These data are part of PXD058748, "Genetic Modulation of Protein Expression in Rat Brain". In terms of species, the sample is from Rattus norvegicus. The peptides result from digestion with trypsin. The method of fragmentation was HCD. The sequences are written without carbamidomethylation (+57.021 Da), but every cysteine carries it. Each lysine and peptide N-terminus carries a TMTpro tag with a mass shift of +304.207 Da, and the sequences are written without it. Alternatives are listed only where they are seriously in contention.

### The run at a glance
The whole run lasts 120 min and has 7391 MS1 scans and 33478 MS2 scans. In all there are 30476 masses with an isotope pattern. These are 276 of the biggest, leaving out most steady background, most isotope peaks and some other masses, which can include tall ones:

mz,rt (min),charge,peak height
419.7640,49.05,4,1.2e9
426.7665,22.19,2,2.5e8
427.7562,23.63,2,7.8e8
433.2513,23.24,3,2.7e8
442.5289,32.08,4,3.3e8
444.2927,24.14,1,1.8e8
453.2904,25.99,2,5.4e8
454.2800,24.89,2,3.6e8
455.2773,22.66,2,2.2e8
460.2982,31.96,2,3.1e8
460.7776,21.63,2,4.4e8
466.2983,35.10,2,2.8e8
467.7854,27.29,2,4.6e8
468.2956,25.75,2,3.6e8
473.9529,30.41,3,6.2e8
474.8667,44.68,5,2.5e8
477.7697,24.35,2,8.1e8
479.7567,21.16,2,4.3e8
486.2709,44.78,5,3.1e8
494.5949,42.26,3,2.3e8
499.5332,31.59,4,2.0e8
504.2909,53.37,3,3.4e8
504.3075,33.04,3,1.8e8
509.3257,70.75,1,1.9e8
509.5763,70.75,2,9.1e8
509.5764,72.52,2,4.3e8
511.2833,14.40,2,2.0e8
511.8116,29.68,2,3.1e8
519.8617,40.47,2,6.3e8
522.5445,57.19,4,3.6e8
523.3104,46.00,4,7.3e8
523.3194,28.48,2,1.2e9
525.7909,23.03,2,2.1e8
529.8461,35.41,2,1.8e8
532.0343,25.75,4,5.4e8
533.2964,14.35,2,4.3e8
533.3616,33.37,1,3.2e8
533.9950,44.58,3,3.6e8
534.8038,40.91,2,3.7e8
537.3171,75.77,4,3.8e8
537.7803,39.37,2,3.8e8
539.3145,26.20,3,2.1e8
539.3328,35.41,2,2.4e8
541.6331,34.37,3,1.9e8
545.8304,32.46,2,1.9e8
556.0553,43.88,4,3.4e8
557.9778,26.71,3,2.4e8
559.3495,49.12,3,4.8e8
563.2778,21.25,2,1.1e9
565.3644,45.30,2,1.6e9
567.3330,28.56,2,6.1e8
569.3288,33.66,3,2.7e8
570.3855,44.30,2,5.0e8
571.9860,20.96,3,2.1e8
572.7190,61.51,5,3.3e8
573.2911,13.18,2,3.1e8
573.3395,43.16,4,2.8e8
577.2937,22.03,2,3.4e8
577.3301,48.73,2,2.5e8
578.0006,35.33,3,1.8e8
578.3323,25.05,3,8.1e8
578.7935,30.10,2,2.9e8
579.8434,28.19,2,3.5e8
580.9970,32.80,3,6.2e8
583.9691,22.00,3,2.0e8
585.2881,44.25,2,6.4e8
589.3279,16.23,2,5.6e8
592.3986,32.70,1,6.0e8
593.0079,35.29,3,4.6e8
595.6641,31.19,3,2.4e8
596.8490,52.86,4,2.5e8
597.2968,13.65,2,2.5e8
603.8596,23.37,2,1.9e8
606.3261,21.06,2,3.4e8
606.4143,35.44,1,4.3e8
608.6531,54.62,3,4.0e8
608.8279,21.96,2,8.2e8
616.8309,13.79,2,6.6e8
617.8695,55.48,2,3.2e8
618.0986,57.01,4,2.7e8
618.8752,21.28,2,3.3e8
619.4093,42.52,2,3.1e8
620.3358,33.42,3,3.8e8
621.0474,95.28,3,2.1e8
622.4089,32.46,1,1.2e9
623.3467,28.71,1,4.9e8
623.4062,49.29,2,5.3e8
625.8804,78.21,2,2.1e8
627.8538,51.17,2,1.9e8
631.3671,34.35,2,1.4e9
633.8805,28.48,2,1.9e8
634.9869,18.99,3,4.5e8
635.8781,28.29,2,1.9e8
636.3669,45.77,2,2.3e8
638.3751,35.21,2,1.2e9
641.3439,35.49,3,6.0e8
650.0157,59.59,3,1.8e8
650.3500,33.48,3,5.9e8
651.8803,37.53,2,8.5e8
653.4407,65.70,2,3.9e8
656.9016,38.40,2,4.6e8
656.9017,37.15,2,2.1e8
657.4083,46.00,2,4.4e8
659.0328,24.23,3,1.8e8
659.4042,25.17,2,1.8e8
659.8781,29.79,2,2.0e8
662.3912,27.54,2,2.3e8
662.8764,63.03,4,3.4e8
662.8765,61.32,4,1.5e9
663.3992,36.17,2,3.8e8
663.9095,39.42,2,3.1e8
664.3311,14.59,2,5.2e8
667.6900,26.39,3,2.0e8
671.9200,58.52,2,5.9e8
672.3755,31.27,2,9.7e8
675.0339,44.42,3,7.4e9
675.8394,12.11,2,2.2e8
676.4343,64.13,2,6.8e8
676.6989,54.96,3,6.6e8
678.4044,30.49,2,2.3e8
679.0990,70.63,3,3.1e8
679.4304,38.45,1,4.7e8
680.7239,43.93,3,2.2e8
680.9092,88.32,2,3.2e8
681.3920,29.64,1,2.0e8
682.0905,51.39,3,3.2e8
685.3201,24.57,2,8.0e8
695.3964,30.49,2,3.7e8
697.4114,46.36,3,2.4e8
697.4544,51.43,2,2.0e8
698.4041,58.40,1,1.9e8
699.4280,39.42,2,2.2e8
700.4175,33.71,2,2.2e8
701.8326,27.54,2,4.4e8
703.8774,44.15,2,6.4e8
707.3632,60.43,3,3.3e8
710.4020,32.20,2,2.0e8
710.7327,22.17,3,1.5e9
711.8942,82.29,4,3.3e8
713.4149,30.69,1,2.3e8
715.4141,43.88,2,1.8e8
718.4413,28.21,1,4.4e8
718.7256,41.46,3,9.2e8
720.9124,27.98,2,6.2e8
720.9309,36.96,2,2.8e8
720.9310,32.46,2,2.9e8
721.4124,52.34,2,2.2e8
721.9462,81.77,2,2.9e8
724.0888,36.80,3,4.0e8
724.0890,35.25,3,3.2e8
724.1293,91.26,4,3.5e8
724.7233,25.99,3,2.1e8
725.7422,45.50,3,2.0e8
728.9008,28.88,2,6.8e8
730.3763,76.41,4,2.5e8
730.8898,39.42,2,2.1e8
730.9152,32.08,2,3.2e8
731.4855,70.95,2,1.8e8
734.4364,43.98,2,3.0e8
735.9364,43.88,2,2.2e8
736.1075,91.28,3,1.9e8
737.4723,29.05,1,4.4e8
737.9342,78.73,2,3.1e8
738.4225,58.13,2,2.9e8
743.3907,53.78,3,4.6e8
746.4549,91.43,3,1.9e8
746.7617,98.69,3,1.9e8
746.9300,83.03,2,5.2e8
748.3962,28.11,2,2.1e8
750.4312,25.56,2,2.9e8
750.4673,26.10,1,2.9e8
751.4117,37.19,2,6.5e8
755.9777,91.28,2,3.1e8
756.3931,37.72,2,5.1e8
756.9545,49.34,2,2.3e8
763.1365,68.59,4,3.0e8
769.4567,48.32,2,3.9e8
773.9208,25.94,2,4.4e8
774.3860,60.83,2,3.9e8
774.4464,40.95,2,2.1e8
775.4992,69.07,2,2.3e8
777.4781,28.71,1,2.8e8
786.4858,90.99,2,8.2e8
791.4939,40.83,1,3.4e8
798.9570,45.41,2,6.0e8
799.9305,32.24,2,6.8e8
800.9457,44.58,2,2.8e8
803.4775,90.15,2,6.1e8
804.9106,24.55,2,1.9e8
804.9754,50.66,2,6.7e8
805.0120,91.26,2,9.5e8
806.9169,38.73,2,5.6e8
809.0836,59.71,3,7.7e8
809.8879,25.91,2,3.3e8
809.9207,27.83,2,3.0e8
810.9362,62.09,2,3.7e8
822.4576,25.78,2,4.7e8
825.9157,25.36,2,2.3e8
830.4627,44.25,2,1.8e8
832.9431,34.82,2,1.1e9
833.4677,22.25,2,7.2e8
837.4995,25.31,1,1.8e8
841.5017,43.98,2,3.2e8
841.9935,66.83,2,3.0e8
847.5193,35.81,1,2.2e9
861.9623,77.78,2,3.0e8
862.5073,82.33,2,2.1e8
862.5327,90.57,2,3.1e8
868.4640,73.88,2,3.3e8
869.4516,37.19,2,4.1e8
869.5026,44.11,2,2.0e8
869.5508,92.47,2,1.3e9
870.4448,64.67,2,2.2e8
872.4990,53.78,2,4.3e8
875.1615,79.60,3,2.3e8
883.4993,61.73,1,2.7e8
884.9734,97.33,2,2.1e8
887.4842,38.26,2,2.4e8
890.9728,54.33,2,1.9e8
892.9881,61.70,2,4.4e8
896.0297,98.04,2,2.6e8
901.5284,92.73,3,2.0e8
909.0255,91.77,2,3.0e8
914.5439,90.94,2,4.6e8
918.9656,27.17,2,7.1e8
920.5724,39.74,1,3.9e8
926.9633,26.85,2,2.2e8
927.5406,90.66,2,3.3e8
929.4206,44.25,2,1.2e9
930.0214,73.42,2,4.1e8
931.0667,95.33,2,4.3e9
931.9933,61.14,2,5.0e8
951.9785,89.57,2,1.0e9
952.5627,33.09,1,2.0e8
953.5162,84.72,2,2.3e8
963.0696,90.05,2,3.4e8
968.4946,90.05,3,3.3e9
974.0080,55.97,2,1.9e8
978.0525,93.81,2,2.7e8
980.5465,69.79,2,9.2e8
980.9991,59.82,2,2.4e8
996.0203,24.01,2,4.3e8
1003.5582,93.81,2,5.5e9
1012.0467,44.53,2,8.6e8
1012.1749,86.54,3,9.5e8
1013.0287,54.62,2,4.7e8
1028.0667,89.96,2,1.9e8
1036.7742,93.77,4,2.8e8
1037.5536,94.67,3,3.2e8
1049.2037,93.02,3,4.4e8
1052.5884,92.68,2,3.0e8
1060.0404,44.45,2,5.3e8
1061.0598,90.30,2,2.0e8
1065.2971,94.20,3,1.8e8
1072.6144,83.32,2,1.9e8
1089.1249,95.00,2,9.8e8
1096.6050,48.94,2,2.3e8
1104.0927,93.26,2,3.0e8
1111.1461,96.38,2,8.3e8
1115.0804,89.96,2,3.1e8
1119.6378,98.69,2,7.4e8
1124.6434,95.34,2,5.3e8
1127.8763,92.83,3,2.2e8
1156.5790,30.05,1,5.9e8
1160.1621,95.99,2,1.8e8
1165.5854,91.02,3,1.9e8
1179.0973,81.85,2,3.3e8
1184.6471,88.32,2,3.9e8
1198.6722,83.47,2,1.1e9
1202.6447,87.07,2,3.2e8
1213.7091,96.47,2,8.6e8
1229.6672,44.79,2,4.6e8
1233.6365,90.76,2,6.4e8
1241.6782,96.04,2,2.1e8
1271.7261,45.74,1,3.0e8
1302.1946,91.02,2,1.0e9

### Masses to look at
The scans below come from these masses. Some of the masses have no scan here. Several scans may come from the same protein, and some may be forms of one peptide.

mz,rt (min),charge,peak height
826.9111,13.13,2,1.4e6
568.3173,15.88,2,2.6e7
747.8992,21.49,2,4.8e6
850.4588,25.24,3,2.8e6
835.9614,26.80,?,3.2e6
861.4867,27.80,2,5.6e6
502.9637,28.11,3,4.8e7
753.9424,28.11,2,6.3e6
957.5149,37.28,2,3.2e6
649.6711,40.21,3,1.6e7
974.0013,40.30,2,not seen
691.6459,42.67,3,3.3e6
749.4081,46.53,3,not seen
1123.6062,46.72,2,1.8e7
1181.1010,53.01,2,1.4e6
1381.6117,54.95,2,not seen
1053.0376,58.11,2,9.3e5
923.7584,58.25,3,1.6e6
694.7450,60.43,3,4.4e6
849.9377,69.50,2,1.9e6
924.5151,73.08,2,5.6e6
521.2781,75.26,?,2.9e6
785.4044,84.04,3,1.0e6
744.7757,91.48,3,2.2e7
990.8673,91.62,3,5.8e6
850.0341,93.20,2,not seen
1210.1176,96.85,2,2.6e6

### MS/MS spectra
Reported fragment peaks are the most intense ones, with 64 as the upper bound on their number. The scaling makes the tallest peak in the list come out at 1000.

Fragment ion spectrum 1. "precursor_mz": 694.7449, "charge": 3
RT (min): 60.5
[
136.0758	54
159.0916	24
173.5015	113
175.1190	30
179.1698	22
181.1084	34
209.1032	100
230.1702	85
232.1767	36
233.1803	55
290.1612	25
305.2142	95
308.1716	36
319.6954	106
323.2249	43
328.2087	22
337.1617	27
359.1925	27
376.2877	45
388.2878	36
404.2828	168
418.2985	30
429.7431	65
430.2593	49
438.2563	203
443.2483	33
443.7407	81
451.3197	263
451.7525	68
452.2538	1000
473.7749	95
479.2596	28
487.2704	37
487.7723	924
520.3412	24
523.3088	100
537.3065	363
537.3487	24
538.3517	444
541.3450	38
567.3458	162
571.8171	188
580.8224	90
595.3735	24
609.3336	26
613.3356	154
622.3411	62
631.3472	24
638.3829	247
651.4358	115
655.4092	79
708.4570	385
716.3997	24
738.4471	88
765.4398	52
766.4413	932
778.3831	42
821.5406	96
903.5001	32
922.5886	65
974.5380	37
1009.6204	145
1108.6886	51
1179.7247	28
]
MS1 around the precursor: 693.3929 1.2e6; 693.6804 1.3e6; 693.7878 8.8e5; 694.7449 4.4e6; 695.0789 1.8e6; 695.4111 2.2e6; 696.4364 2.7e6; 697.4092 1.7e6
Proposed sequence: VYAQHAVSTLGISK
Confidence in the match: 99%
Not ruled out: none in contention
Annotation: immonium Y 136.0758, internal HA-CO 181.1084, internal HA 209.1032, cleaved tag 305.2142, internal HAV 308.1716, internal AQH 337.1617, internal AVST 359.1925, a1+ 376.2877, b1+ 404.2828, b5-H2O++ 443.2483, b5-NH3++ 443.7407, y1+ 451.3197, b5++ 452.2538, b6-NH3++ 479.2596, b6++ 487.7723, y2-H2O+ 520.3412, b7++ 537.3065, y2+ 538.3517, b2+ 567.3458, b8-H2O++ 571.8171, b8++ 580.8224, b9-H2O++ 622.3411, b9++ 631.3472, b3+ 638.3829, y3+ 651.4358, y4+ 708.4570, b11++ 716.3997, a4+ 738.4471, b4+ 766.4413, y5+ 821.5406, b5+ 903.5001, y6+ 922.5886, b6+ 974.5380, y7+ 1009.6204, y8+ 1108.6886, y9+ 1179.7247

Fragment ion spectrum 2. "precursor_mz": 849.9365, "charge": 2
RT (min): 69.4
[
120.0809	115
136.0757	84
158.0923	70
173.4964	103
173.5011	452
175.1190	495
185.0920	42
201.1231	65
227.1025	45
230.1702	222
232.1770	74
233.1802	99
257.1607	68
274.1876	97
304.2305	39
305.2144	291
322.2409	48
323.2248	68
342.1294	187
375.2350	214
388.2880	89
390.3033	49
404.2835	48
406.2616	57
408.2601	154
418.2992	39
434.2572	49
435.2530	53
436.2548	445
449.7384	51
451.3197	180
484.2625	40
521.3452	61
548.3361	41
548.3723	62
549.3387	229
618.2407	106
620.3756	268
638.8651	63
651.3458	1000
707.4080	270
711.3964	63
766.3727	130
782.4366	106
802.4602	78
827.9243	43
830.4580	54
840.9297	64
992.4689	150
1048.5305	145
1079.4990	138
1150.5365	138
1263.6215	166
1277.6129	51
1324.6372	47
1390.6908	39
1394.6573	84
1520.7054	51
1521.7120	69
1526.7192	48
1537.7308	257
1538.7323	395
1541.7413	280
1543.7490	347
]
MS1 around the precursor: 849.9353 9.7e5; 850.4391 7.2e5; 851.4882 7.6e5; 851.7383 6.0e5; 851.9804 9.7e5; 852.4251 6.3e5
Proposed sequence: MLASPEDFETVR
Confidence in the match: 99%
Not ruled out: none in contention
Annotation: immonium F 120.0809, y1-NH3+ 158.0923, y1+ 175.1190, internal SP 185.0920, internal TV 201.1231, internal PE 227.1025, y2-NH3+ 257.1607, y2+ 274.1876, cleaved tag 305.2144, internal PED 342.1294, y3+ 375.2350, a1+ 408.2601, b1+ 436.2548, a2+ 521.3452, b2+ 549.3387, internal PEDFE 618.2407, b3+ 620.3756, y5+ 651.3458, b4+ 707.4080, y6+ 766.3727, parent-H2O++ 840.9297, y8+ 992.4689, b7+ 1048.5305, y9+ 1079.4990, y10+ 1150.5365, y11+ 1263.6215, b9+ 1324.6372

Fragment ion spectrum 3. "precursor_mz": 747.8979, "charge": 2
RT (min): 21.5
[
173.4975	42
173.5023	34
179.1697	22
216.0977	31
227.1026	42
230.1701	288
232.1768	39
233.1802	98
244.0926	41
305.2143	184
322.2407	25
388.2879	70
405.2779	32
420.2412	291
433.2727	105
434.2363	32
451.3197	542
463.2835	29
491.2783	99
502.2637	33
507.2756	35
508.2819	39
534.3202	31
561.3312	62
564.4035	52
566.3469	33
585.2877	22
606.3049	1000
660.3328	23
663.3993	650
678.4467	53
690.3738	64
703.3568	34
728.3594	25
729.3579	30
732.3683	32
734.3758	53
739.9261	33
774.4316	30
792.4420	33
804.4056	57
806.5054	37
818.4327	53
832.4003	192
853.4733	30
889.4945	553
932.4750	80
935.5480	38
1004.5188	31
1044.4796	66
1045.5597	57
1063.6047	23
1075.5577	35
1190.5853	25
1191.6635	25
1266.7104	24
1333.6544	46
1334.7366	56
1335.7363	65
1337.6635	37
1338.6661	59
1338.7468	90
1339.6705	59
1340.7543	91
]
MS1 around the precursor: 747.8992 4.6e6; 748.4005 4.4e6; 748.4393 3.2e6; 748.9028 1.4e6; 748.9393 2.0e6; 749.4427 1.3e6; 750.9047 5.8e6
Proposed sequence: DADPEPDK
Confidence in the match: 99%
Not ruled out: none in contention
Annotation: internal PE 227.1026, cleaved tag 305.2143, b1+ 420.2412, y1+ 451.3197, a2+ 463.2835, b2+ 491.2783, y2+ 566.3469, b3+ 606.3049, y3+ 663.3993, b4+ 703.3568, y4-H2O+ 774.4316, y4+ 792.4420, a5+ 804.4056, b5+ 832.4003, y5+ 889.4945, y6+ 1004.5188, b7+ 1044.4796, y7+ 1075.5577

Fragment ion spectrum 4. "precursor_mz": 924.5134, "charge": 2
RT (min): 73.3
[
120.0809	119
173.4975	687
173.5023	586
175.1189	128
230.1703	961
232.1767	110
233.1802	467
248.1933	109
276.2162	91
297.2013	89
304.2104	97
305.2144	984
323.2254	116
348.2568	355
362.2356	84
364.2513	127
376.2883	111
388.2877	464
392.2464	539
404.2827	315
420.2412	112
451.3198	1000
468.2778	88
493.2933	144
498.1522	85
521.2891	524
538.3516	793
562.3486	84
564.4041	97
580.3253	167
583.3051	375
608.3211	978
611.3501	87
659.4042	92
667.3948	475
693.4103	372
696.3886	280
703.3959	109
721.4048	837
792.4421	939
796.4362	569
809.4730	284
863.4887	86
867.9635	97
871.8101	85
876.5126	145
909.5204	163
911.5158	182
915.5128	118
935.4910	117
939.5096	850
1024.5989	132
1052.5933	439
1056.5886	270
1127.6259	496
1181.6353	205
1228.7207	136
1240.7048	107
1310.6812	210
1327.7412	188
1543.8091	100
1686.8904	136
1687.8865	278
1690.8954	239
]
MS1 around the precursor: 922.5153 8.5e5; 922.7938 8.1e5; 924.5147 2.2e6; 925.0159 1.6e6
Proposed sequence: SESIAFIEESK
Confidence in the match: 99%
Not ruled out: none in contention
Annotation: immonium F 120.0809, cleaved tag 305.2144, a1+ 364.2513, b1+ 392.2464, y1+ 451.3198, a2+ 493.2933, b2+ 521.2891, y2+ 538.3516, a3+ 580.3253, b3+ 608.3211, y3+ 667.3948, a4+ 693.4103, b4-H2O+ 703.3959, b4+ 721.4048, b5+ 792.4421, y4+ 796.4362, y5+ 909.5204, a6+ 911.5158, parent-H2O++ 915.5128, b6+ 939.5096, a7+ 1024.5989, b7+ 1052.5933, y6+ 1056.5886, y7+ 1127.6259, b8+ 1181.6353, y8+ 1240.7048, b9+ 1310.6812, y9+ 1327.7412

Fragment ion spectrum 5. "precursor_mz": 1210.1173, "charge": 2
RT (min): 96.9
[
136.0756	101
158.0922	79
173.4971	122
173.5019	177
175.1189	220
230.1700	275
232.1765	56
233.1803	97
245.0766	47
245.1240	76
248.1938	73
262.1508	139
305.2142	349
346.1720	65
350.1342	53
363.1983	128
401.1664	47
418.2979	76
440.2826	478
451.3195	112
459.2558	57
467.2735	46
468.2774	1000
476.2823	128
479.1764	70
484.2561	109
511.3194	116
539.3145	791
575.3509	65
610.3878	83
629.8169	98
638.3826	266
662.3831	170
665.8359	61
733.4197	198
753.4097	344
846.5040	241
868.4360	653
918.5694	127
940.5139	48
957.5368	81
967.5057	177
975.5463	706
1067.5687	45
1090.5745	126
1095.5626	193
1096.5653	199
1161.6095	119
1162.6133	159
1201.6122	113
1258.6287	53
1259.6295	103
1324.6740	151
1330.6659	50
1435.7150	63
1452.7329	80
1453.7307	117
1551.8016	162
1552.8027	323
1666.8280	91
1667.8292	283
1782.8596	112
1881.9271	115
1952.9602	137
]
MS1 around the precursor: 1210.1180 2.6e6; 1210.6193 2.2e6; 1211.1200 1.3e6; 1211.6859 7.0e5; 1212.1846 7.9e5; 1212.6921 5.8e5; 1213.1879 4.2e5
Proposed sequence: YAVDDVQYADEIASVLTSR
Confidence in the match: 99%
Not ruled out: none in contention
Annotation: immonium Y 136.0756, y1-NH3+ 158.0922, y1+ 175.1189, internal DE 245.0766, y2-NH3+ 245.1240, y2+ 262.1508, cleaved tag 305.2142, y3-NH3+ 346.1720, internal YAD 350.1342, y3+ 363.1983, internal AVDD 401.1664, a1+ 440.2826, y4-NH3+ 459.2558, b1+ 468.2774, y4+ 476.2823, internal YADE 479.1764, a2+ 511.3194, b2+ 539.3145, y5+ 575.3509, a3+ 610.3878, b3+ 638.3826, y6+ 662.3831, y7+ 733.4197, b4+ 753.4097, y8+ 846.5040, b5+ 868.4360, y9-H2O+ 957.5368, b6+ 967.5057, y9+ 975.5463, a7+ 1067.5687, y10+ 1090.5745, b7+ 1095.5626, b7+ iso1 1096.5653, y11+ 1161.6095, y11+ iso1 1162.6133, parent-NH3++ 1201.6122, b8+ 1258.6287, y12+ 1324.6740, y13-NH3+ 1435.7150, y13+ 1452.7329, y13+ iso1 1453.7307, y14+ 1551.8016, y15+ 1666.8280

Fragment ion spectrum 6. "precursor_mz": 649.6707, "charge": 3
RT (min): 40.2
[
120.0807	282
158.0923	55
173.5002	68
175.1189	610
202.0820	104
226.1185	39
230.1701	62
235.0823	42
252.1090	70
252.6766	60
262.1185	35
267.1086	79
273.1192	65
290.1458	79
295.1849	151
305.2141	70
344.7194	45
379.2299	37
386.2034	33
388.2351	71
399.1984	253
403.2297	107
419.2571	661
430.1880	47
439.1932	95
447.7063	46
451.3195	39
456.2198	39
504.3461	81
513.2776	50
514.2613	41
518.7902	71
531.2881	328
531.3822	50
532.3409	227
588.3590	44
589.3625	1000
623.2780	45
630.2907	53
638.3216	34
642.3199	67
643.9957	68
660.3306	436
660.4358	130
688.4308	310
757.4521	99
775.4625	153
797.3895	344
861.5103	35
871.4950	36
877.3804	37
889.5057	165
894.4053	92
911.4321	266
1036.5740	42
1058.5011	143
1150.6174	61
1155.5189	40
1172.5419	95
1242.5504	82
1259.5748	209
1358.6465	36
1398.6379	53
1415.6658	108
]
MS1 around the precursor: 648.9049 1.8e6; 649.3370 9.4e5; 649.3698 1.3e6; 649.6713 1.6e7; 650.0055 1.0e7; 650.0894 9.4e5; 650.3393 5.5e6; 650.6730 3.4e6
Proposed sequence: NIGVSNFNHEQLDR
Confidence in the match: 99%
Not ruled out: none in contention
Annotation: immonium F 120.0807, y1-NH3+ 158.0923, y1+ 175.1189, internal SN 202.0820, internal NH 252.1090, internal NF 262.1185, internal HE 267.1086, y2-NH3+ 273.1192, y2+ 290.1458, cleaved tag 305.2141, y3-NH3+ 386.2034, y6++ 399.1984, y3+ 403.2297, b1+ 419.2571, y7-NH3++ 447.7063, y7++ 456.2198, a2+ 504.3461, y4-H2O+ 513.2776, y4-NH3+ 514.2613, y4+ 531.2881, b2+ 532.3409, b3+ 589.3625, y10++ 630.2907, y5-H2O+ 642.3199, parent-NH3+++ 643.9957, y5+ 660.3306, a4+ 660.4358, b4+ 688.4308, b5-H2O+ 757.4521, b5+ 775.4625, y6+ 797.3895, a6+ 861.5103, b6-H2O+ 871.4950, b6+ 889.5057, y7-NH3+ 894.4053, y7+ 911.4321, b7+ 1036.5740, y8+ 1058.5011, b8+ 1150.6174, y9-NH3+ 1155.5189, y9+ 1172.5419, y10-NH3+ 1242.5504, y10+ 1259.5748, y11+ 1358.6465, y12-NH3+ 1398.6379, y12+ 1415.6658

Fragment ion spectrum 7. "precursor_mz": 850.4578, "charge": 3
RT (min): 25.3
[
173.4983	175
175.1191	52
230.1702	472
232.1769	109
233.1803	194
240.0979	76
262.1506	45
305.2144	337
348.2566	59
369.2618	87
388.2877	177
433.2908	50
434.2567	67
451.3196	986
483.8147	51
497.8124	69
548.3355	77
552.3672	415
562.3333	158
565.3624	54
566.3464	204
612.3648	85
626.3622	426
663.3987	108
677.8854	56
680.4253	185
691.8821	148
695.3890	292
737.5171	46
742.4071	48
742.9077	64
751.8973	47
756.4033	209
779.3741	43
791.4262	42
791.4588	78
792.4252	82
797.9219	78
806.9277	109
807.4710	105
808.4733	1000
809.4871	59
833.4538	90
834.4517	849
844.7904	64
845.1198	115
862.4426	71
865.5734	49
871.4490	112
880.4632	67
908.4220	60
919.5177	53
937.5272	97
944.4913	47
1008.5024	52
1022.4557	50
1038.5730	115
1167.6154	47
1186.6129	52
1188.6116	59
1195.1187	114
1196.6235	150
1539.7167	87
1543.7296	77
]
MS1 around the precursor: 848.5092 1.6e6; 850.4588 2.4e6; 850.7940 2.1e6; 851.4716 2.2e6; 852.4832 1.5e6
Proposed sequence: KQEEQMETEQQTK
Confidence in the match: 99%
Not ruled out: none in contention
Annotation: cleaved tag 305.2144, b1++ 369.2618, b2++ 433.2908, y1+ 451.3196, b3++ 497.8124, y2+ 552.3672, b4++ 562.3333, b5++ 626.3622, y3-NH3+ 663.3987, y3+ 680.4253, b6++ 691.8821, b1+ 737.5171, b7++ 756.4033, y4-NH3+ 791.4588, b8-H2O++ 797.9219, b8++ 806.9277, parent-NH3+++ 844.7904, parent-NH3+++ iso1 845.1198, b9-H2O++ 862.4426, b2+ 865.5734, b9++ 871.4490, y5-H2O+ 919.5177, y5+ 937.5272, y6+ 1038.5730, y7+ 1167.6154

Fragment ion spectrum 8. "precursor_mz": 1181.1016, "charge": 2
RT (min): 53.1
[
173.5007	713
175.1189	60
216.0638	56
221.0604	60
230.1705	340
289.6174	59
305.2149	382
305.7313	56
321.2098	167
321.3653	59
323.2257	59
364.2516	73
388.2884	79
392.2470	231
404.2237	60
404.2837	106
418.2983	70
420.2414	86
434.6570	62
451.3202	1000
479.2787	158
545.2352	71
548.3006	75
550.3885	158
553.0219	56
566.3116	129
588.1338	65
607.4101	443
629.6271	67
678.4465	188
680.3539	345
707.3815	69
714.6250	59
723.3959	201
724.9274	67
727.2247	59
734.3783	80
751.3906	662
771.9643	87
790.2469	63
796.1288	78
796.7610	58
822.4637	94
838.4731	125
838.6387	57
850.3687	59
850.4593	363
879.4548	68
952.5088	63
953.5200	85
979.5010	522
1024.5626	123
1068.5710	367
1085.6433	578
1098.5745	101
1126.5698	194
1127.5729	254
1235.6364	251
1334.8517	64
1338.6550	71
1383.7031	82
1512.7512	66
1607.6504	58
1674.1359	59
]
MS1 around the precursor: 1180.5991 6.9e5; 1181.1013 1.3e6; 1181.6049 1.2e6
Proposed sequence: SSSNAVEFPDANCAGVK
Confidence in the match: 99%
Not ruled out: none in contention
Annotation: cleaved tag 305.2149, a1+ 364.2516, b1+ 392.2470, y1+ 451.3202, b2+ 479.2787, b3-H2O+ 548.3006, y2+ 550.3885, b3+ 566.3116, y3+ 607.4101, y4+ 678.4465, b4+ 680.3539, a5+ 723.3959, b5+ 751.3906, a6+ 822.4637, y5+ 838.4731, b6+ 850.4593, b7+ 979.5010, a8+ 1098.5745, b8+ 1126.5698, b8+ iso1 1127.5729, y9+ 1235.6364, b10+ 1338.6550

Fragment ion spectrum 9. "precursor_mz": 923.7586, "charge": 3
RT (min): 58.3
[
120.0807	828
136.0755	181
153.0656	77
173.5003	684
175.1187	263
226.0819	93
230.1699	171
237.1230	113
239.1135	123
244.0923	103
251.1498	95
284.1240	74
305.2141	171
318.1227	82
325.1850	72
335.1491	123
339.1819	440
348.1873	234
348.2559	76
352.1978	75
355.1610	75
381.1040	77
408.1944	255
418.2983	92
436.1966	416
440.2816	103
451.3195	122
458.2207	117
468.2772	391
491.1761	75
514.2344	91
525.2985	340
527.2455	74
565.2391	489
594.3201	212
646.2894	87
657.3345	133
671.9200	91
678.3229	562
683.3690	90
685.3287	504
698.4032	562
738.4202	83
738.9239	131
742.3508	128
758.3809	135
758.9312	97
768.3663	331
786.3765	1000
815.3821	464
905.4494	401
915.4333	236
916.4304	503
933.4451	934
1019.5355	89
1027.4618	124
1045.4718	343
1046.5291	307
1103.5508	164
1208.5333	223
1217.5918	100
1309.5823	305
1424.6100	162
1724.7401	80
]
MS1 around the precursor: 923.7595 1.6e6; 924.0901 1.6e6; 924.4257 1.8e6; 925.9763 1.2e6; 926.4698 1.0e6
Proposed sequence: YGCTFIGNQDTYETHLETCR
Confidence in the match: 99%
Not ruled out: none in contention
Annotation: immonium F 120.0807, immonium Y 136.0755, y1+ 175.1187, internal TH 239.1135, internal QD 244.0923, internal HL 251.1498, cleaved tag 305.2141, y2-NH3+ 318.1227, y2+ 335.1491, internal THL 352.1978, y6++ 408.1944, y3+ 436.1966, a1+ 440.2816, b1+ 468.2772, y8-H2O++ 514.2344, b2+ 525.2985, y4+ 565.2391, y10-H2O++ 646.2894, a3+ 657.3345, y5+ 678.3229, b3+ 685.3287, a4+ 758.3809, b4-H2O+ 768.3663, b4+ 786.3765, y6+ 815.3821, a5+ 905.4494, b5-H2O+ 915.4333, y7+ 916.4304, b5+ 933.4451, y8-H2O+ 1027.4618, y8+ 1045.4718, b6+ 1046.5291, b7+ 1103.5508, y9+ 1208.5333, b8+ 1217.5918, y10+ 1309.5823, y11+ 1424.6100

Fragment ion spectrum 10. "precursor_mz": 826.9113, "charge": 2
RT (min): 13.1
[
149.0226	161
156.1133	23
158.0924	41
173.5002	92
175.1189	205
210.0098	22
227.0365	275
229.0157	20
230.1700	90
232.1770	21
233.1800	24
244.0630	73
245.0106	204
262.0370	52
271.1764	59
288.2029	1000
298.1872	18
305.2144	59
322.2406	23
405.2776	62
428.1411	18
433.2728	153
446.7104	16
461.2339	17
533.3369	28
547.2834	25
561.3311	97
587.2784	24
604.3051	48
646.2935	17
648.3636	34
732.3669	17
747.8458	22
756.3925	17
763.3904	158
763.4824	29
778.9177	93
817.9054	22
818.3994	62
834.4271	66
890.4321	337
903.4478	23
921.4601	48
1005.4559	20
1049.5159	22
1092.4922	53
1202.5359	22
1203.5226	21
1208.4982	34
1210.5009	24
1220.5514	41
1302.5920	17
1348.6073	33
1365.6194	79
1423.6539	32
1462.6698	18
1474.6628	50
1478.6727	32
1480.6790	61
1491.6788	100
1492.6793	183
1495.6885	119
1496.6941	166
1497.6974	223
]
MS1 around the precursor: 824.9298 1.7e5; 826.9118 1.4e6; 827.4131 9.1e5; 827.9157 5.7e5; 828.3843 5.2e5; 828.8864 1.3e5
Proposed sequence: QQSDASQGSGDLR
Confidence in the match: 99%
Not ruled out: none in contention
Annotation: y1-NH3+ 158.0924, y1+ 175.1189, y2-NH3+ 271.1764, y2+ 288.2029, cleaved tag 305.2144, a1+ 405.2776, b1+ 433.2728, a2+ 533.3369, y5+ 547.2834, b2+ 561.3311, y6-NH3+ 587.2784, y6+ 604.3051, b3+ 648.3636, y7+ 732.3669, b4+ 763.3904, parent-H2O++ 817.9054, parent-NH3++ 818.3994, b5+ 834.4271, y9+ 890.4321, b6-H2O+ 903.4478, b6+ 921.4601, y10+ 1005.4559, b7+ 1049.5159, y11+ 1092.4922, y12-H2O+ 1202.5359, y12-NH3+ 1203.5226, y12+ 1220.5514, b11+ 1365.6194

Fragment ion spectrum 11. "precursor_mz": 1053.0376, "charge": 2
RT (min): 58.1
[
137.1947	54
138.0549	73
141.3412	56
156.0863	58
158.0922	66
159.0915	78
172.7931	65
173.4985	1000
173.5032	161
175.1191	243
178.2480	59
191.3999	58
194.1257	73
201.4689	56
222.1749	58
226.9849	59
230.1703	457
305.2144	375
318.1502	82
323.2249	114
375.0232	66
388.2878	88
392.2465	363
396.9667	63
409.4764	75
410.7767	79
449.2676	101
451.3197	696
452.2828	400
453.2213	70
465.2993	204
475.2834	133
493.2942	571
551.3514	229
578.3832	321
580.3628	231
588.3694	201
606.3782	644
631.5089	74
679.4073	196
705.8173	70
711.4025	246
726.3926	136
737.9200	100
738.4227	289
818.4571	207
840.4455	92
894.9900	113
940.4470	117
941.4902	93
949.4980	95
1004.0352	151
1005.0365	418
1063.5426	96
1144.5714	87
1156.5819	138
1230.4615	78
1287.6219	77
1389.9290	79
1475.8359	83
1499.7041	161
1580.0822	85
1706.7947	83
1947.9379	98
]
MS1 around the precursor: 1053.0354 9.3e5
Proposed sequence: STLPDMNTTEMEK
Confidence in the match: 99%
Not ruled out: none in contention
Annotation: cleaved tag 305.2144, b1+ 392.2465, y1+ 451.3197, a2+ 465.2993, b2-H2O+ 475.2834, b2+ 493.2942, a3+ 578.3832, y2+ 580.3628, b3-H2O+ 588.3694, b3+ 606.3782, y3+ 711.4025, b5+ 818.4571, y4+ 840.4455, y5+ 941.4902, b6+ 949.4980, b7+ 1063.5426, y7+ 1156.5819, y8+ 1287.6219, y10+ 1499.7041

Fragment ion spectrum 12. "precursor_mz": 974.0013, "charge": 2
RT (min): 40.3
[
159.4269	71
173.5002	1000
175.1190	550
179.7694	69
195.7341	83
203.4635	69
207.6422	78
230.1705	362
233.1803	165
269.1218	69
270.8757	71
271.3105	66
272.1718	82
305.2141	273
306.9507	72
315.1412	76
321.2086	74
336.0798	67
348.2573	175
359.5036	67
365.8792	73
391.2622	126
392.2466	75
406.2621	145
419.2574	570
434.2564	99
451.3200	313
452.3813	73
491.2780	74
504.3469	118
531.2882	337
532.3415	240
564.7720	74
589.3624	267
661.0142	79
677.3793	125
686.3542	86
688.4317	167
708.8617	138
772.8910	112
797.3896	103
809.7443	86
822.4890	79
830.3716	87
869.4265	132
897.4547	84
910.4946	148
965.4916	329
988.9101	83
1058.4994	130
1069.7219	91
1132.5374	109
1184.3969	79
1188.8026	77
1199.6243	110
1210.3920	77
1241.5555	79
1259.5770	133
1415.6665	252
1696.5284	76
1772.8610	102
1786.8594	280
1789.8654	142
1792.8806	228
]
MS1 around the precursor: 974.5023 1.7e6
Same neutral mass as scan 6, at another charge and at about the same time. Shared peaks include scan 6's b3+, b4+, y1+, y4+, y6+, y8+, y10+ and y12+.
Proposed sequence: NIGVSNFNHEQLDR
Confidence in the match: 99%
Not ruled out: none in contention
Annotation: y1+ 175.1190, cleaved tag 305.2141, a1+ 391.2622, b1+ 419.2574, a2+ 504.3469, y4+ 531.2882, b2+ 532.3415, b3+ 589.3624, b4+ 688.4317, b10++ 708.8617, b11++ 772.8910, y6+ 797.3896, parent-NH3++ 965.4916, y8+ 1058.4994, y10-H2O+ 1241.5555, y10+ 1259.5770, y12+ 1415.6665

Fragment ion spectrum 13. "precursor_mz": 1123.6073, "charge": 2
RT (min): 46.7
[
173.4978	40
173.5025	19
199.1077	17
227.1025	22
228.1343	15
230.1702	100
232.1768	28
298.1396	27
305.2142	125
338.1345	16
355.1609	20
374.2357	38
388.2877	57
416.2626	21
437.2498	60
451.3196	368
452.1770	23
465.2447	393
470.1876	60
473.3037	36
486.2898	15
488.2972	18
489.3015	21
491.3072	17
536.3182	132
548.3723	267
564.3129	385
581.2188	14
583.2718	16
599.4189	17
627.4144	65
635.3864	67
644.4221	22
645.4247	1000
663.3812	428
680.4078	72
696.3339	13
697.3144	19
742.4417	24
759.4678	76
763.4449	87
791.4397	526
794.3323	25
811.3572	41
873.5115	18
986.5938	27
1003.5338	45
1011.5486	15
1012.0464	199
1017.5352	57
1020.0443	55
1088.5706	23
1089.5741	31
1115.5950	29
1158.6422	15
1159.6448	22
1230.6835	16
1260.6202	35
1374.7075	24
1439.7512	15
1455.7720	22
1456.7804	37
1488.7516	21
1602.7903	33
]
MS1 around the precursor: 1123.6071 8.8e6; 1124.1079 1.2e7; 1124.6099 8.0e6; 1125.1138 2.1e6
Proposed sequence: CVVQPEAGDLNNPPK
Confidence in the match: 99%
Not ruled out: none in contention
Annotation: internal PE-CO 199.1077, internal PE 227.1025, internal VQ 228.1343, internal PEA 298.1396, cleaved tag 305.2142, internal QPE 355.1609, a1+ 437.2498, y1+ 451.3196, b1+ 465.2447, internal PEAGD 470.1876, a2+ 536.3182, y2+ 548.3723, b2+ 564.3129, internal PEAGDL 583.2718, y3-H2O+ 627.4144, a3+ 635.3864, y3+ 645.4247, b3+ 663.3812, y4-NH3+ 742.4417, y4+ 759.4678, a4+ 763.4449, b4+ 791.4397, y5+ 873.5115, y6+ 986.5938, b6+ 1017.5352, b7+ 1088.5706, b7+ iso1 1089.5741, y8+ 1158.6422, y8+ iso1 1159.6448, b9+ 1260.6202, y11+ 1455.7720, y11+ iso1 1456.7804

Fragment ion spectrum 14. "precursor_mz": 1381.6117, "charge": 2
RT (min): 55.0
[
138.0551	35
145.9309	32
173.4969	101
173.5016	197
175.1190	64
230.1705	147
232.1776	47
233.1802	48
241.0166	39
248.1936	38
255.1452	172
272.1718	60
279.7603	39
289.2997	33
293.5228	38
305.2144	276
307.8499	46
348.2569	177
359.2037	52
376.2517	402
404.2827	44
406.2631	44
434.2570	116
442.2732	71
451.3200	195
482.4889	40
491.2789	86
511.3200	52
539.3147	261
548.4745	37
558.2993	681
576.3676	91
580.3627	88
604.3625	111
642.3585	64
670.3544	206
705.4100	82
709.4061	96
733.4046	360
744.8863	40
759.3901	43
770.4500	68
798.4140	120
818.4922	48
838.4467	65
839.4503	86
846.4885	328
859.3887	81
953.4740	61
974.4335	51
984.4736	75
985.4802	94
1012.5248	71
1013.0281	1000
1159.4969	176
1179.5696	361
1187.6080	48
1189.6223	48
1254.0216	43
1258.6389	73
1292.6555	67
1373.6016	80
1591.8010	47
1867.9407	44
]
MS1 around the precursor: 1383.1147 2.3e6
Proposed sequence: AYMQGEVEFEDGENGEDGAASPR
Confidence in the match: 99%
Not ruled out: none in contention
Annotation: y1+ 175.1190, y2-NH3+ 255.1452, y2+ 272.1718, cleaved tag 305.2144, a1+ 348.2569, y3+ 359.2037, b1+ 376.2517, a2+ 511.3200, b2+ 539.3147, y6+ 558.2993, a3+ 642.3585, b3+ 670.3544, b4+ 798.4140, y9+ 859.3887, b6+ 984.4736, y12+ 1159.4969

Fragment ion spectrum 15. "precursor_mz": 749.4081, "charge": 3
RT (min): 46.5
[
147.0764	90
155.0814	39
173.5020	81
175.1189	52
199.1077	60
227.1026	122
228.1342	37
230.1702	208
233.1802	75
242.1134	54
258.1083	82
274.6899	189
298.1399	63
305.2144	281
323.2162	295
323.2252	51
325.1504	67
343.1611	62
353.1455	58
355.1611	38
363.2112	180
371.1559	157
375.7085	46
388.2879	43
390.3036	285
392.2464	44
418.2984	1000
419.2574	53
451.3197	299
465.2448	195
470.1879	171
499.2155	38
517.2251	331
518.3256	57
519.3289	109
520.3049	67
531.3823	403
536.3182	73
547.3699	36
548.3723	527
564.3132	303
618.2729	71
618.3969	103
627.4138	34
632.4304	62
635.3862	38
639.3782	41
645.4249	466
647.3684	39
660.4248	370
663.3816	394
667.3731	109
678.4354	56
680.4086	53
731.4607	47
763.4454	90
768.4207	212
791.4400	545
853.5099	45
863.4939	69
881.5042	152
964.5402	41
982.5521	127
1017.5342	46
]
Same neutral mass as scan 13, at another charge and at about the same time. Recurring here: scan 13's b1+, b2+, b3+, b4+, b6+, y1+, y2+ and y3+.
Proposed sequence: CVVQPEAGDLNNPPK
Confidence in the match: 99%
Not ruled out: none in contention
Annotation: internal EAG 258.1083, y2++ 274.6899, internal PEA 298.1399, cleaved tag 305.2144, y3++ 323.2162, internal DLN 343.1611, internal QPE 355.1611, y1+ 451.3197, b1+ 465.2448, internal PEAGD 470.1879, a2+ 536.3182, y2+ 548.3723, b2+ 564.3132, y3-H2O+ 627.4138, a3+ 635.3862, y3+ 645.4249, b3+ 663.3816, a4+ 763.4454, b4+ 791.4400, b6+ 1017.5342

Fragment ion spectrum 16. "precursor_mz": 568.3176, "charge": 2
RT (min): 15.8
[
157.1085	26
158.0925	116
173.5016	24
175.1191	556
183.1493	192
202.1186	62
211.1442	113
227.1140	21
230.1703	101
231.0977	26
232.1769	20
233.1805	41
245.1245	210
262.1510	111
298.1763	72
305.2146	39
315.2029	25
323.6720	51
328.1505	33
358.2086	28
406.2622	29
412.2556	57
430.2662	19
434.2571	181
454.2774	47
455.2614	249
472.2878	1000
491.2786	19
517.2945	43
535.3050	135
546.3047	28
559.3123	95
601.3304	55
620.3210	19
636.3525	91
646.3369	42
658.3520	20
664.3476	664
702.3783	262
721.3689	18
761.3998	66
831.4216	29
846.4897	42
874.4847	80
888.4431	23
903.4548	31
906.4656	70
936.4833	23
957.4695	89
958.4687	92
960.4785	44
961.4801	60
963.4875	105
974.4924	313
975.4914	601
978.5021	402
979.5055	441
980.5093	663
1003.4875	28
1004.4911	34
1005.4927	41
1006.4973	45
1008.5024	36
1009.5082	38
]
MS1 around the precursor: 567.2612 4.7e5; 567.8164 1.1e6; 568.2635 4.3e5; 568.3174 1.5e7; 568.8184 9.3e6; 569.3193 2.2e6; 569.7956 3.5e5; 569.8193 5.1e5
Proposed sequence: ETEPISR
Confidence in the match: 99%
Not ruled out: none in contention
Annotation: y1-H2O+ 157.1085, y1-NH3+ 158.0925, y1+ 175.1191, internal PI-CO 183.1493, internal PI 211.1442, internal TE 231.0977, y2-NH3+ 245.1245, y2+ 262.1510, internal PIS 298.1763, cleaved tag 305.2146, internal TEP 328.1505, y3-NH3+ 358.2086, a1+ 406.2622, b1+ 434.2571, y4-H2O+ 454.2774, y4-NH3+ 455.2614, y4+ 472.2878, b2-H2O+ 517.2945, b2+ 535.3050, parent-H2O++ 559.3123, y5+ 601.3304, a3+ 636.3525, b3-H2O+ 646.3369, b3+ 664.3476, y6+ 702.3783, b4+ 761.3998, a5+ 846.4897, b5+ 874.4847

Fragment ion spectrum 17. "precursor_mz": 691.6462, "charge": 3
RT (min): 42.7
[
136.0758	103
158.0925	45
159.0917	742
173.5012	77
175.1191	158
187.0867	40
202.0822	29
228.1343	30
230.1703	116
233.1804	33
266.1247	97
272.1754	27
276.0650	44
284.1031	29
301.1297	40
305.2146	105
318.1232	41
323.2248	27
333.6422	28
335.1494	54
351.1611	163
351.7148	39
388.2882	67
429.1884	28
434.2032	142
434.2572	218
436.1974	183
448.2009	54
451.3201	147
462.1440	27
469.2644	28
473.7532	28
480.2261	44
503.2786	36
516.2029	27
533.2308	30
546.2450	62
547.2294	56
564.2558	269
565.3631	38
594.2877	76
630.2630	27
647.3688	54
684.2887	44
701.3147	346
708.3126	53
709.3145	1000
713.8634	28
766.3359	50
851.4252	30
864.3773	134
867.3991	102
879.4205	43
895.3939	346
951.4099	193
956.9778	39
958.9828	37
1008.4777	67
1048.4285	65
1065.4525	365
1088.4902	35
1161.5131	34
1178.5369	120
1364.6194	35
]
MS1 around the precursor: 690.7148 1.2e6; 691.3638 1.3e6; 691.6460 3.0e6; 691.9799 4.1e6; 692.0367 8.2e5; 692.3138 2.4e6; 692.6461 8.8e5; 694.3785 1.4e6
Proposed sequence: ECDWLNSYHQTCR
Confidence in the match: 99%
Not ruled out: none in contention
Annotation: immonium Y 136.0758, y1-NH3+ 158.0925, immonium W 159.0917, y1+ 175.1191, internal NS 202.0822, internal LN 228.1343, internal HQ 266.1247, internal CD 276.0650, internal YH 301.1297, cleaved tag 305.2146, y2-NH3+ 318.1232, y2+ 335.1494, y5++ 351.1611, internal YHQ 429.1884, b1+ 434.2572, y3+ 436.1974, internal CDW 462.1440, y8++ 533.2308, y4-H2O+ 546.2450, y4-NH3+ 547.2294, y4+ 564.2558, b2+ 594.2877, y5-NH3+ 684.2887, y5+ 701.3147, b3+ 709.3145, y6+ 864.3773, a4+ 867.3991, b4+ 895.3939, y7+ 951.4099, b5+ 1008.4777, y8-NH3+ 1048.4285, y8+ 1065.4525, y9-NH3+ 1161.5131, y9+ 1178.5369, y10+ 1364.6194

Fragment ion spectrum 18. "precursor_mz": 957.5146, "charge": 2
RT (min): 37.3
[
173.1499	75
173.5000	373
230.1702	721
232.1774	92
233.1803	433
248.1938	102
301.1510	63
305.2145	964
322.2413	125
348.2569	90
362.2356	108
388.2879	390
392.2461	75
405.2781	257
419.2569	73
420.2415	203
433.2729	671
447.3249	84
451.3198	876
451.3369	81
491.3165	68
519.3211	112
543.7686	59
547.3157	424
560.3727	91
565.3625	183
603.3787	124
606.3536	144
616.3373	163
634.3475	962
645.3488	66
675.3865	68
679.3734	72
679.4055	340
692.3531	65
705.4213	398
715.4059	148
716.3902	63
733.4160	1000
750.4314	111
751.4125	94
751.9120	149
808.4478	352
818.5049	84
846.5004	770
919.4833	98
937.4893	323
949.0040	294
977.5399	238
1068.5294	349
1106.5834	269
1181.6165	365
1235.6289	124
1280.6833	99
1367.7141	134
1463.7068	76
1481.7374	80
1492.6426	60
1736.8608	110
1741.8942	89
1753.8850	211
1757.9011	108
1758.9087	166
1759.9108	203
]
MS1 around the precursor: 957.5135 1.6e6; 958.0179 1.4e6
Proposed sequence: QNSVLMEENNK
Confidence in the match: 99%
Not ruled out: none in contention
Annotation: internal NSV 301.1510, cleaved tag 305.2145, a1+ 405.2781, b1+ 433.2729, y1+ 451.3198, a2+ 519.3211, b2+ 547.3157, y2+ 565.3625, a3+ 606.3536, b3-H2O+ 616.3373, b3+ 634.3475, y3+ 679.4055, a4+ 705.4213, b4-H2O+ 715.4059, b4-NH3+ 716.3902, b4+ 733.4160, y4+ 808.4478, a5+ 818.5049, b5+ 846.5004, y5-H2O+ 919.4833, y5+ 937.4893, parent-NH3++ 949.0040, b6+ 977.5399, y6+ 1068.5294, b7+ 1106.5834, y7+ 1181.6165, b8+ 1235.6289, y8+ 1280.6833, y9+ 1367.7141, b10+ 1463.7068

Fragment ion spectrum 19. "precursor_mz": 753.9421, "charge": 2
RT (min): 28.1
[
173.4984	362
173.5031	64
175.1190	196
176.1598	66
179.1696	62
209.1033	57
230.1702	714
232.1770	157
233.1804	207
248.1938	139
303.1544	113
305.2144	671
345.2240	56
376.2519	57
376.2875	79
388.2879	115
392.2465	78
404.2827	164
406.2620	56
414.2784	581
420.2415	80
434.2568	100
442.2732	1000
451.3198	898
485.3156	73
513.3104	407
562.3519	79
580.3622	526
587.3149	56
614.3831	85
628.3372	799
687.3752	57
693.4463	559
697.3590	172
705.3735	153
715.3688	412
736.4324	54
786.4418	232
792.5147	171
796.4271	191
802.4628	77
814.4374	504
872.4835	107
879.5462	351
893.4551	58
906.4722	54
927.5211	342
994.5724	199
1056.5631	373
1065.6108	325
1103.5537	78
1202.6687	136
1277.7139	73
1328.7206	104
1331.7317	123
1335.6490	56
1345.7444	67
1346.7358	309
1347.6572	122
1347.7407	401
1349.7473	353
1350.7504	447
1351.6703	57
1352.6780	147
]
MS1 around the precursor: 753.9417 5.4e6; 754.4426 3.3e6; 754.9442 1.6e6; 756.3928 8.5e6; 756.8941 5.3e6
Proposed sequence: HADSVLEK
Confidence in the match: 99%
Not ruled out: none in contention
Annotation: cleaved tag 305.2144, a1+ 414.2784, b1+ 442.2732, y1+ 451.3198, a2+ 485.3156, b2+ 513.3104, y2-H2O+ 562.3519, y2+ 580.3622, b3+ 628.3372, a4+ 687.3752, y3+ 693.4463, b4-H2O+ 697.3590, b4+ 715.3688, a5+ 786.4418, y4+ 792.5147, b5-H2O+ 796.4271, b5+ 814.4374, y5+ 879.5462, b6+ 927.5211, y6+ 994.5724, b7+ 1056.5631, y7+ 1065.6108

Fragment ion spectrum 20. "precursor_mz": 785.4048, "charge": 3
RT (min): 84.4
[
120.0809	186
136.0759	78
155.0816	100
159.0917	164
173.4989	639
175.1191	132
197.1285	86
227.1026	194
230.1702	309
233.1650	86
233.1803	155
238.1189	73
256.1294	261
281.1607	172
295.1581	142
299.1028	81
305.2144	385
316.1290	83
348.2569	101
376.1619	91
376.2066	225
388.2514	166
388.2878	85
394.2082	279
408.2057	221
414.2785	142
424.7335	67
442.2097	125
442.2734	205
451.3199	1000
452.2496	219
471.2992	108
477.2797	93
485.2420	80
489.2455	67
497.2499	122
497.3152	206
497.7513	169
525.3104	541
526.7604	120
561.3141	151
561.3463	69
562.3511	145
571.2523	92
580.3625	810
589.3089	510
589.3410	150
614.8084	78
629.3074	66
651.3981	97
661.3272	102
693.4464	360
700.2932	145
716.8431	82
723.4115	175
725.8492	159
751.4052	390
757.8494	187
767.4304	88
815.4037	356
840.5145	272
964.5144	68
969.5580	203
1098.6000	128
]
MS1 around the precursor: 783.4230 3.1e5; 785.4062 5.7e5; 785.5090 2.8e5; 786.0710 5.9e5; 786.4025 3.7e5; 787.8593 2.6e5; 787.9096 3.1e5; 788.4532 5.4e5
Proposed sequence: M[Oxidation]HPEPGTWEEFLEK
Confidence in the match: 99%
Not ruled out: none in contention
Annotation: immonium F 120.0809, internal PG 155.0816, immonium W 159.0917, internal PE 227.1026, internal PGT-H2O 238.1189, internal PGT 256.1294, b2++ 295.1581, cleaved tag 305.2144, internal WE 316.1290, b4++ 408.2057, internal PGTW 442.2097, y1+ 451.3199, b1+ 452.2496, b6++ 485.2420, b2-CH4SO+ 525.3104, b7-H2O++ 526.7604, a2+ 561.3141, y2-H2O+ 562.3511, internal PGTWE 571.2523, y2+ 580.3625, b2+ 589.3089, y3+ 693.4464, internal PGTWEE 700.2932, b4-CH4SO+ 751.4052, b10++ 757.8494, b4+ 815.4037, y4+ 840.5145, y5+ 969.5580, y6+ 1098.6000

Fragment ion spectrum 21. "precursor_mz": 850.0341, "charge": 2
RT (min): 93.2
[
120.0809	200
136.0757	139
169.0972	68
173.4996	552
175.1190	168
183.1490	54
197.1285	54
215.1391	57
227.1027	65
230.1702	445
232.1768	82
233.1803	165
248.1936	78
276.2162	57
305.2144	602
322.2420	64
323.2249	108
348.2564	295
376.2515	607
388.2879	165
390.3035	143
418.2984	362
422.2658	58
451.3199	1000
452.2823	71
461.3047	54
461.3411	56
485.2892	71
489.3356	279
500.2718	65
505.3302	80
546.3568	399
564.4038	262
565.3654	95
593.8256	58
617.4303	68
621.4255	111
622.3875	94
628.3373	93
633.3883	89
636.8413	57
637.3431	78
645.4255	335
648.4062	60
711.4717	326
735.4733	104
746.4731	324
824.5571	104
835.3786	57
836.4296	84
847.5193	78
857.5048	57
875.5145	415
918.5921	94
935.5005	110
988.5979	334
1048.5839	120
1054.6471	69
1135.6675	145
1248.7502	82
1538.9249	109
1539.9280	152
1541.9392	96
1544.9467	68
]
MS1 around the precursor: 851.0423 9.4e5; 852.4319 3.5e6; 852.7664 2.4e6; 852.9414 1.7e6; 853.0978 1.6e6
Proposed sequence: ALGVTEIFIK
Confidence in the match: 99%
Not ruled out: none in contention
Annotation: immonium F 120.0809, cleaved tag 305.2144, a1+ 348.2564, b1+ 376.2515, y1+ 451.3199, a2+ 461.3411, b2+ 489.3356, b3+ 546.3568, y2+ 564.4038, a4+ 617.4303, b4+ 645.4255, y3+ 711.4717, b5+ 746.4731, y4+ 824.5571, a6+ 847.5193, b6-H2O+ 857.5048, b6+ 875.5145, b7+ 988.5979, y6+ 1054.6471, b8+ 1135.6675, b9+ 1248.7502

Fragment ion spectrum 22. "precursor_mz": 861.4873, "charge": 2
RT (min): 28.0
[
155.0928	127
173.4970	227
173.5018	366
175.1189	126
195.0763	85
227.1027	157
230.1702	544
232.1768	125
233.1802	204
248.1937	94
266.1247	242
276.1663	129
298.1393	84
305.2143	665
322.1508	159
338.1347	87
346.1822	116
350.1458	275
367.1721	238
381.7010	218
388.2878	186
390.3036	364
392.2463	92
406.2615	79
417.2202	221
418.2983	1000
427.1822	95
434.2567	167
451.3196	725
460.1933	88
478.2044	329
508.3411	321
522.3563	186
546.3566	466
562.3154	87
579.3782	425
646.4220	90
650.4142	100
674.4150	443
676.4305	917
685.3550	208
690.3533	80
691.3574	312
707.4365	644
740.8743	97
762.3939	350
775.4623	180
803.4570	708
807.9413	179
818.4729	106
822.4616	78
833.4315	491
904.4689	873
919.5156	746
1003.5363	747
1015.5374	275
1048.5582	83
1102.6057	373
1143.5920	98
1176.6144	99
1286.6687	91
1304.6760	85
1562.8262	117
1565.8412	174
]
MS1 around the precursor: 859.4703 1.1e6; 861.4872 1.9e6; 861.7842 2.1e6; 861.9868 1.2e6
Proposed sequence: LQQEPDGAGAK
Confidence in the match: 99%
Not ruled out: none in contention
Annotation: cleaved tag 305.2143, a1+ 390.3036, b1+ 418.2983, y1+ 451.3196, y2+ 522.3563, b2+ 546.3566, y3+ 579.3782, a3+ 646.4220, y4+ 650.4142, b3+ 674.4150, y5+ 707.4365, a4+ 775.4623, b4+ 803.4570, y6+ 822.4616, y7+ 919.5156, b6+ 1015.5374, y8+ 1048.5582, b8+ 1143.5920, y9+ 1176.6144, y10-H2O+ 1286.6687, y10+ 1304.6760

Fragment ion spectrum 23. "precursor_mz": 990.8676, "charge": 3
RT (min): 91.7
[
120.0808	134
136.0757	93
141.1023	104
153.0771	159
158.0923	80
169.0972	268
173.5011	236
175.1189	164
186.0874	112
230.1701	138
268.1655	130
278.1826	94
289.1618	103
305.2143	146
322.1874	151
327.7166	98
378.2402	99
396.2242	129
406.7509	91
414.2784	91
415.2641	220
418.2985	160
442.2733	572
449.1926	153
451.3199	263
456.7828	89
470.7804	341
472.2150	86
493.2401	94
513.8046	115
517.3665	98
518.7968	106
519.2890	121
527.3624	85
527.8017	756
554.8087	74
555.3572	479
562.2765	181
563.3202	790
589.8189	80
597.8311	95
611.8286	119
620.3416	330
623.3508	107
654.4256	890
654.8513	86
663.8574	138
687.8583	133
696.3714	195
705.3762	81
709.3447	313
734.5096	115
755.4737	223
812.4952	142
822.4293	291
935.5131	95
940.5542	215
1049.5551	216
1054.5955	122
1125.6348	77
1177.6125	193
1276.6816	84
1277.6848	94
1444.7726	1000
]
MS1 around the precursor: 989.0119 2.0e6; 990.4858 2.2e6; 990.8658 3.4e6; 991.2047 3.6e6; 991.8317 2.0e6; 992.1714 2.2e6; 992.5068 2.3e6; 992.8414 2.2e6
Proposed sequence: HLVTGQNANSTVPAVQNLLFLCGGR
Confidence in the match: 99%
Not ruled out: none in contention
Annotation: immonium F 120.0808, internal PA-CO 141.1023, y1-NH3+ 158.0923, internal PA 169.0972, y1+ 175.1189, internal GQ 186.0874, internal VPA 268.1655, b2++ 278.1826, y3+ 289.1618, cleaved tag 305.2143, b3++ 327.7166, b4++ 378.2402, internal PAVQ 396.2242, b5++ 406.7509, a1+ 414.2784, b1+ 442.2733, y4+ 449.1926, b6++ 470.7804, b7-H2O++ 518.7968, b7-NH3++ 519.2890, a2+ 527.3624, b7++ 527.8017, b8-NH3++ 554.8087, b2+ 555.3572, y5+ 562.2765, b8++ 563.3202, b9-NH3++ 611.8286, b9++ 620.3416, internal PAVQNL 623.3508, b3+ 654.4256, b10-H2O++ 654.8513, b10++ 663.8574, b11-H2O++ 705.3762, y6+ 709.3447, b4+ 755.4737, b5+ 812.4952, y7+ 822.4293, y8+ 935.5131, b6+ 940.5542, y9+ 1049.5551, b7+ 1054.5955, b8+ 1125.6348, y10+ 1177.6125, y11+ 1276.6816, y11+ iso1 1277.6848, y13+ 1444.7726

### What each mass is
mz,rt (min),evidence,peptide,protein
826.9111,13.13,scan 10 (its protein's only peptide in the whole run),QQSDASQGSGDLR,Amd1 (rests on one peptide)
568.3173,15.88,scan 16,ETEPISR,Xpnpep1
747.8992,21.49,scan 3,DADPEPDK,Dgkz
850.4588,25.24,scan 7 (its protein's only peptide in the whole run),KQEEQMETEQQTK,Psip1 (rests on one peptide)
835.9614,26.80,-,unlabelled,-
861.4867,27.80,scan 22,LQQEPDGAGAK,Dgkz
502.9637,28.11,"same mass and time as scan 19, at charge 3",HADSVLEK,Itpr1
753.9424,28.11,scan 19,HADSVLEK,Itpr1
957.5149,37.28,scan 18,QNSVLMEENNK,Hap1
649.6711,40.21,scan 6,NIGVSNFNHEQLDR,Akr1e2
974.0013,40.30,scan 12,NIGVSNFNHEQLDR,Akr1e2
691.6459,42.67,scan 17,ECDWLNSYHQTCR,Xpnpep1
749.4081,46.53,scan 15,CVVQPEAGDLNNPPK,Itpr1
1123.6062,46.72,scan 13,CVVQPEAGDLNNPPK,Itpr1
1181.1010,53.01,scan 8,SSSNAVEFPDANCAGVK,Luzp1
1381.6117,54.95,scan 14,AYMQGEVEFEDGENGEDGAASPR,Itpr1
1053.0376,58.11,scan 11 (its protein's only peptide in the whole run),STLPDMNTTEMEK,Tbc1d4 (rests on one peptide)
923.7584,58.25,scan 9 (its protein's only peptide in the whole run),YGCTFIGNQDTYETHLETCR,Traf7 (rests on one peptide)
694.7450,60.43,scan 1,VYAQHAVSTLGISK,Hsdl1
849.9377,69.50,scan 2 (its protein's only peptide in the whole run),MLASPEDFETVR,Epb41l1 (or a close relative) (rests on one peptide)
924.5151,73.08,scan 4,SESIAFIEESK,Nos1
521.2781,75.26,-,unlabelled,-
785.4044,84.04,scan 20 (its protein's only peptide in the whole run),M[Oxidation]HPEPGTWEEFLEK,Sult1d1 (rests on one peptide)
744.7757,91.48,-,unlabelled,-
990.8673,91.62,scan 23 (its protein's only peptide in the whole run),HLVTGQNANSTVPAVQNLLFLCGGR,Gatd1 (rests on one peptide)
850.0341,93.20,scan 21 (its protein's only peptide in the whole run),ALGVTEIFIK,Serpini1 (rests on one peptide)
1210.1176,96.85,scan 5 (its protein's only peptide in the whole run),YAVDDVQYADEIASVLTSR,Pepd (rests on one peptide)

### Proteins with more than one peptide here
- Scans 3 and 22: 2 peptides of Diacylglycerol kinase zeta (Dgkz, O08560). These scans cover residues 28-35 and 695-705 of its 929 residues.
- Scans 13, 14, 15 and 19: 3 peptides of Inositol 1,4,5-trisphosphate-gated calcium channel ITPR1 (Itpr1, P29994). These scans cover residues 37-51, 1470-1477 and 2128-2150 of its 2750 residues.
- Scans 16 and 17: 2 peptides of Xaa-Pro aminopeptidase 1 (Xpnpep1, O54975). These scans cover residues 581-593 and 615-621 of its 623 residues.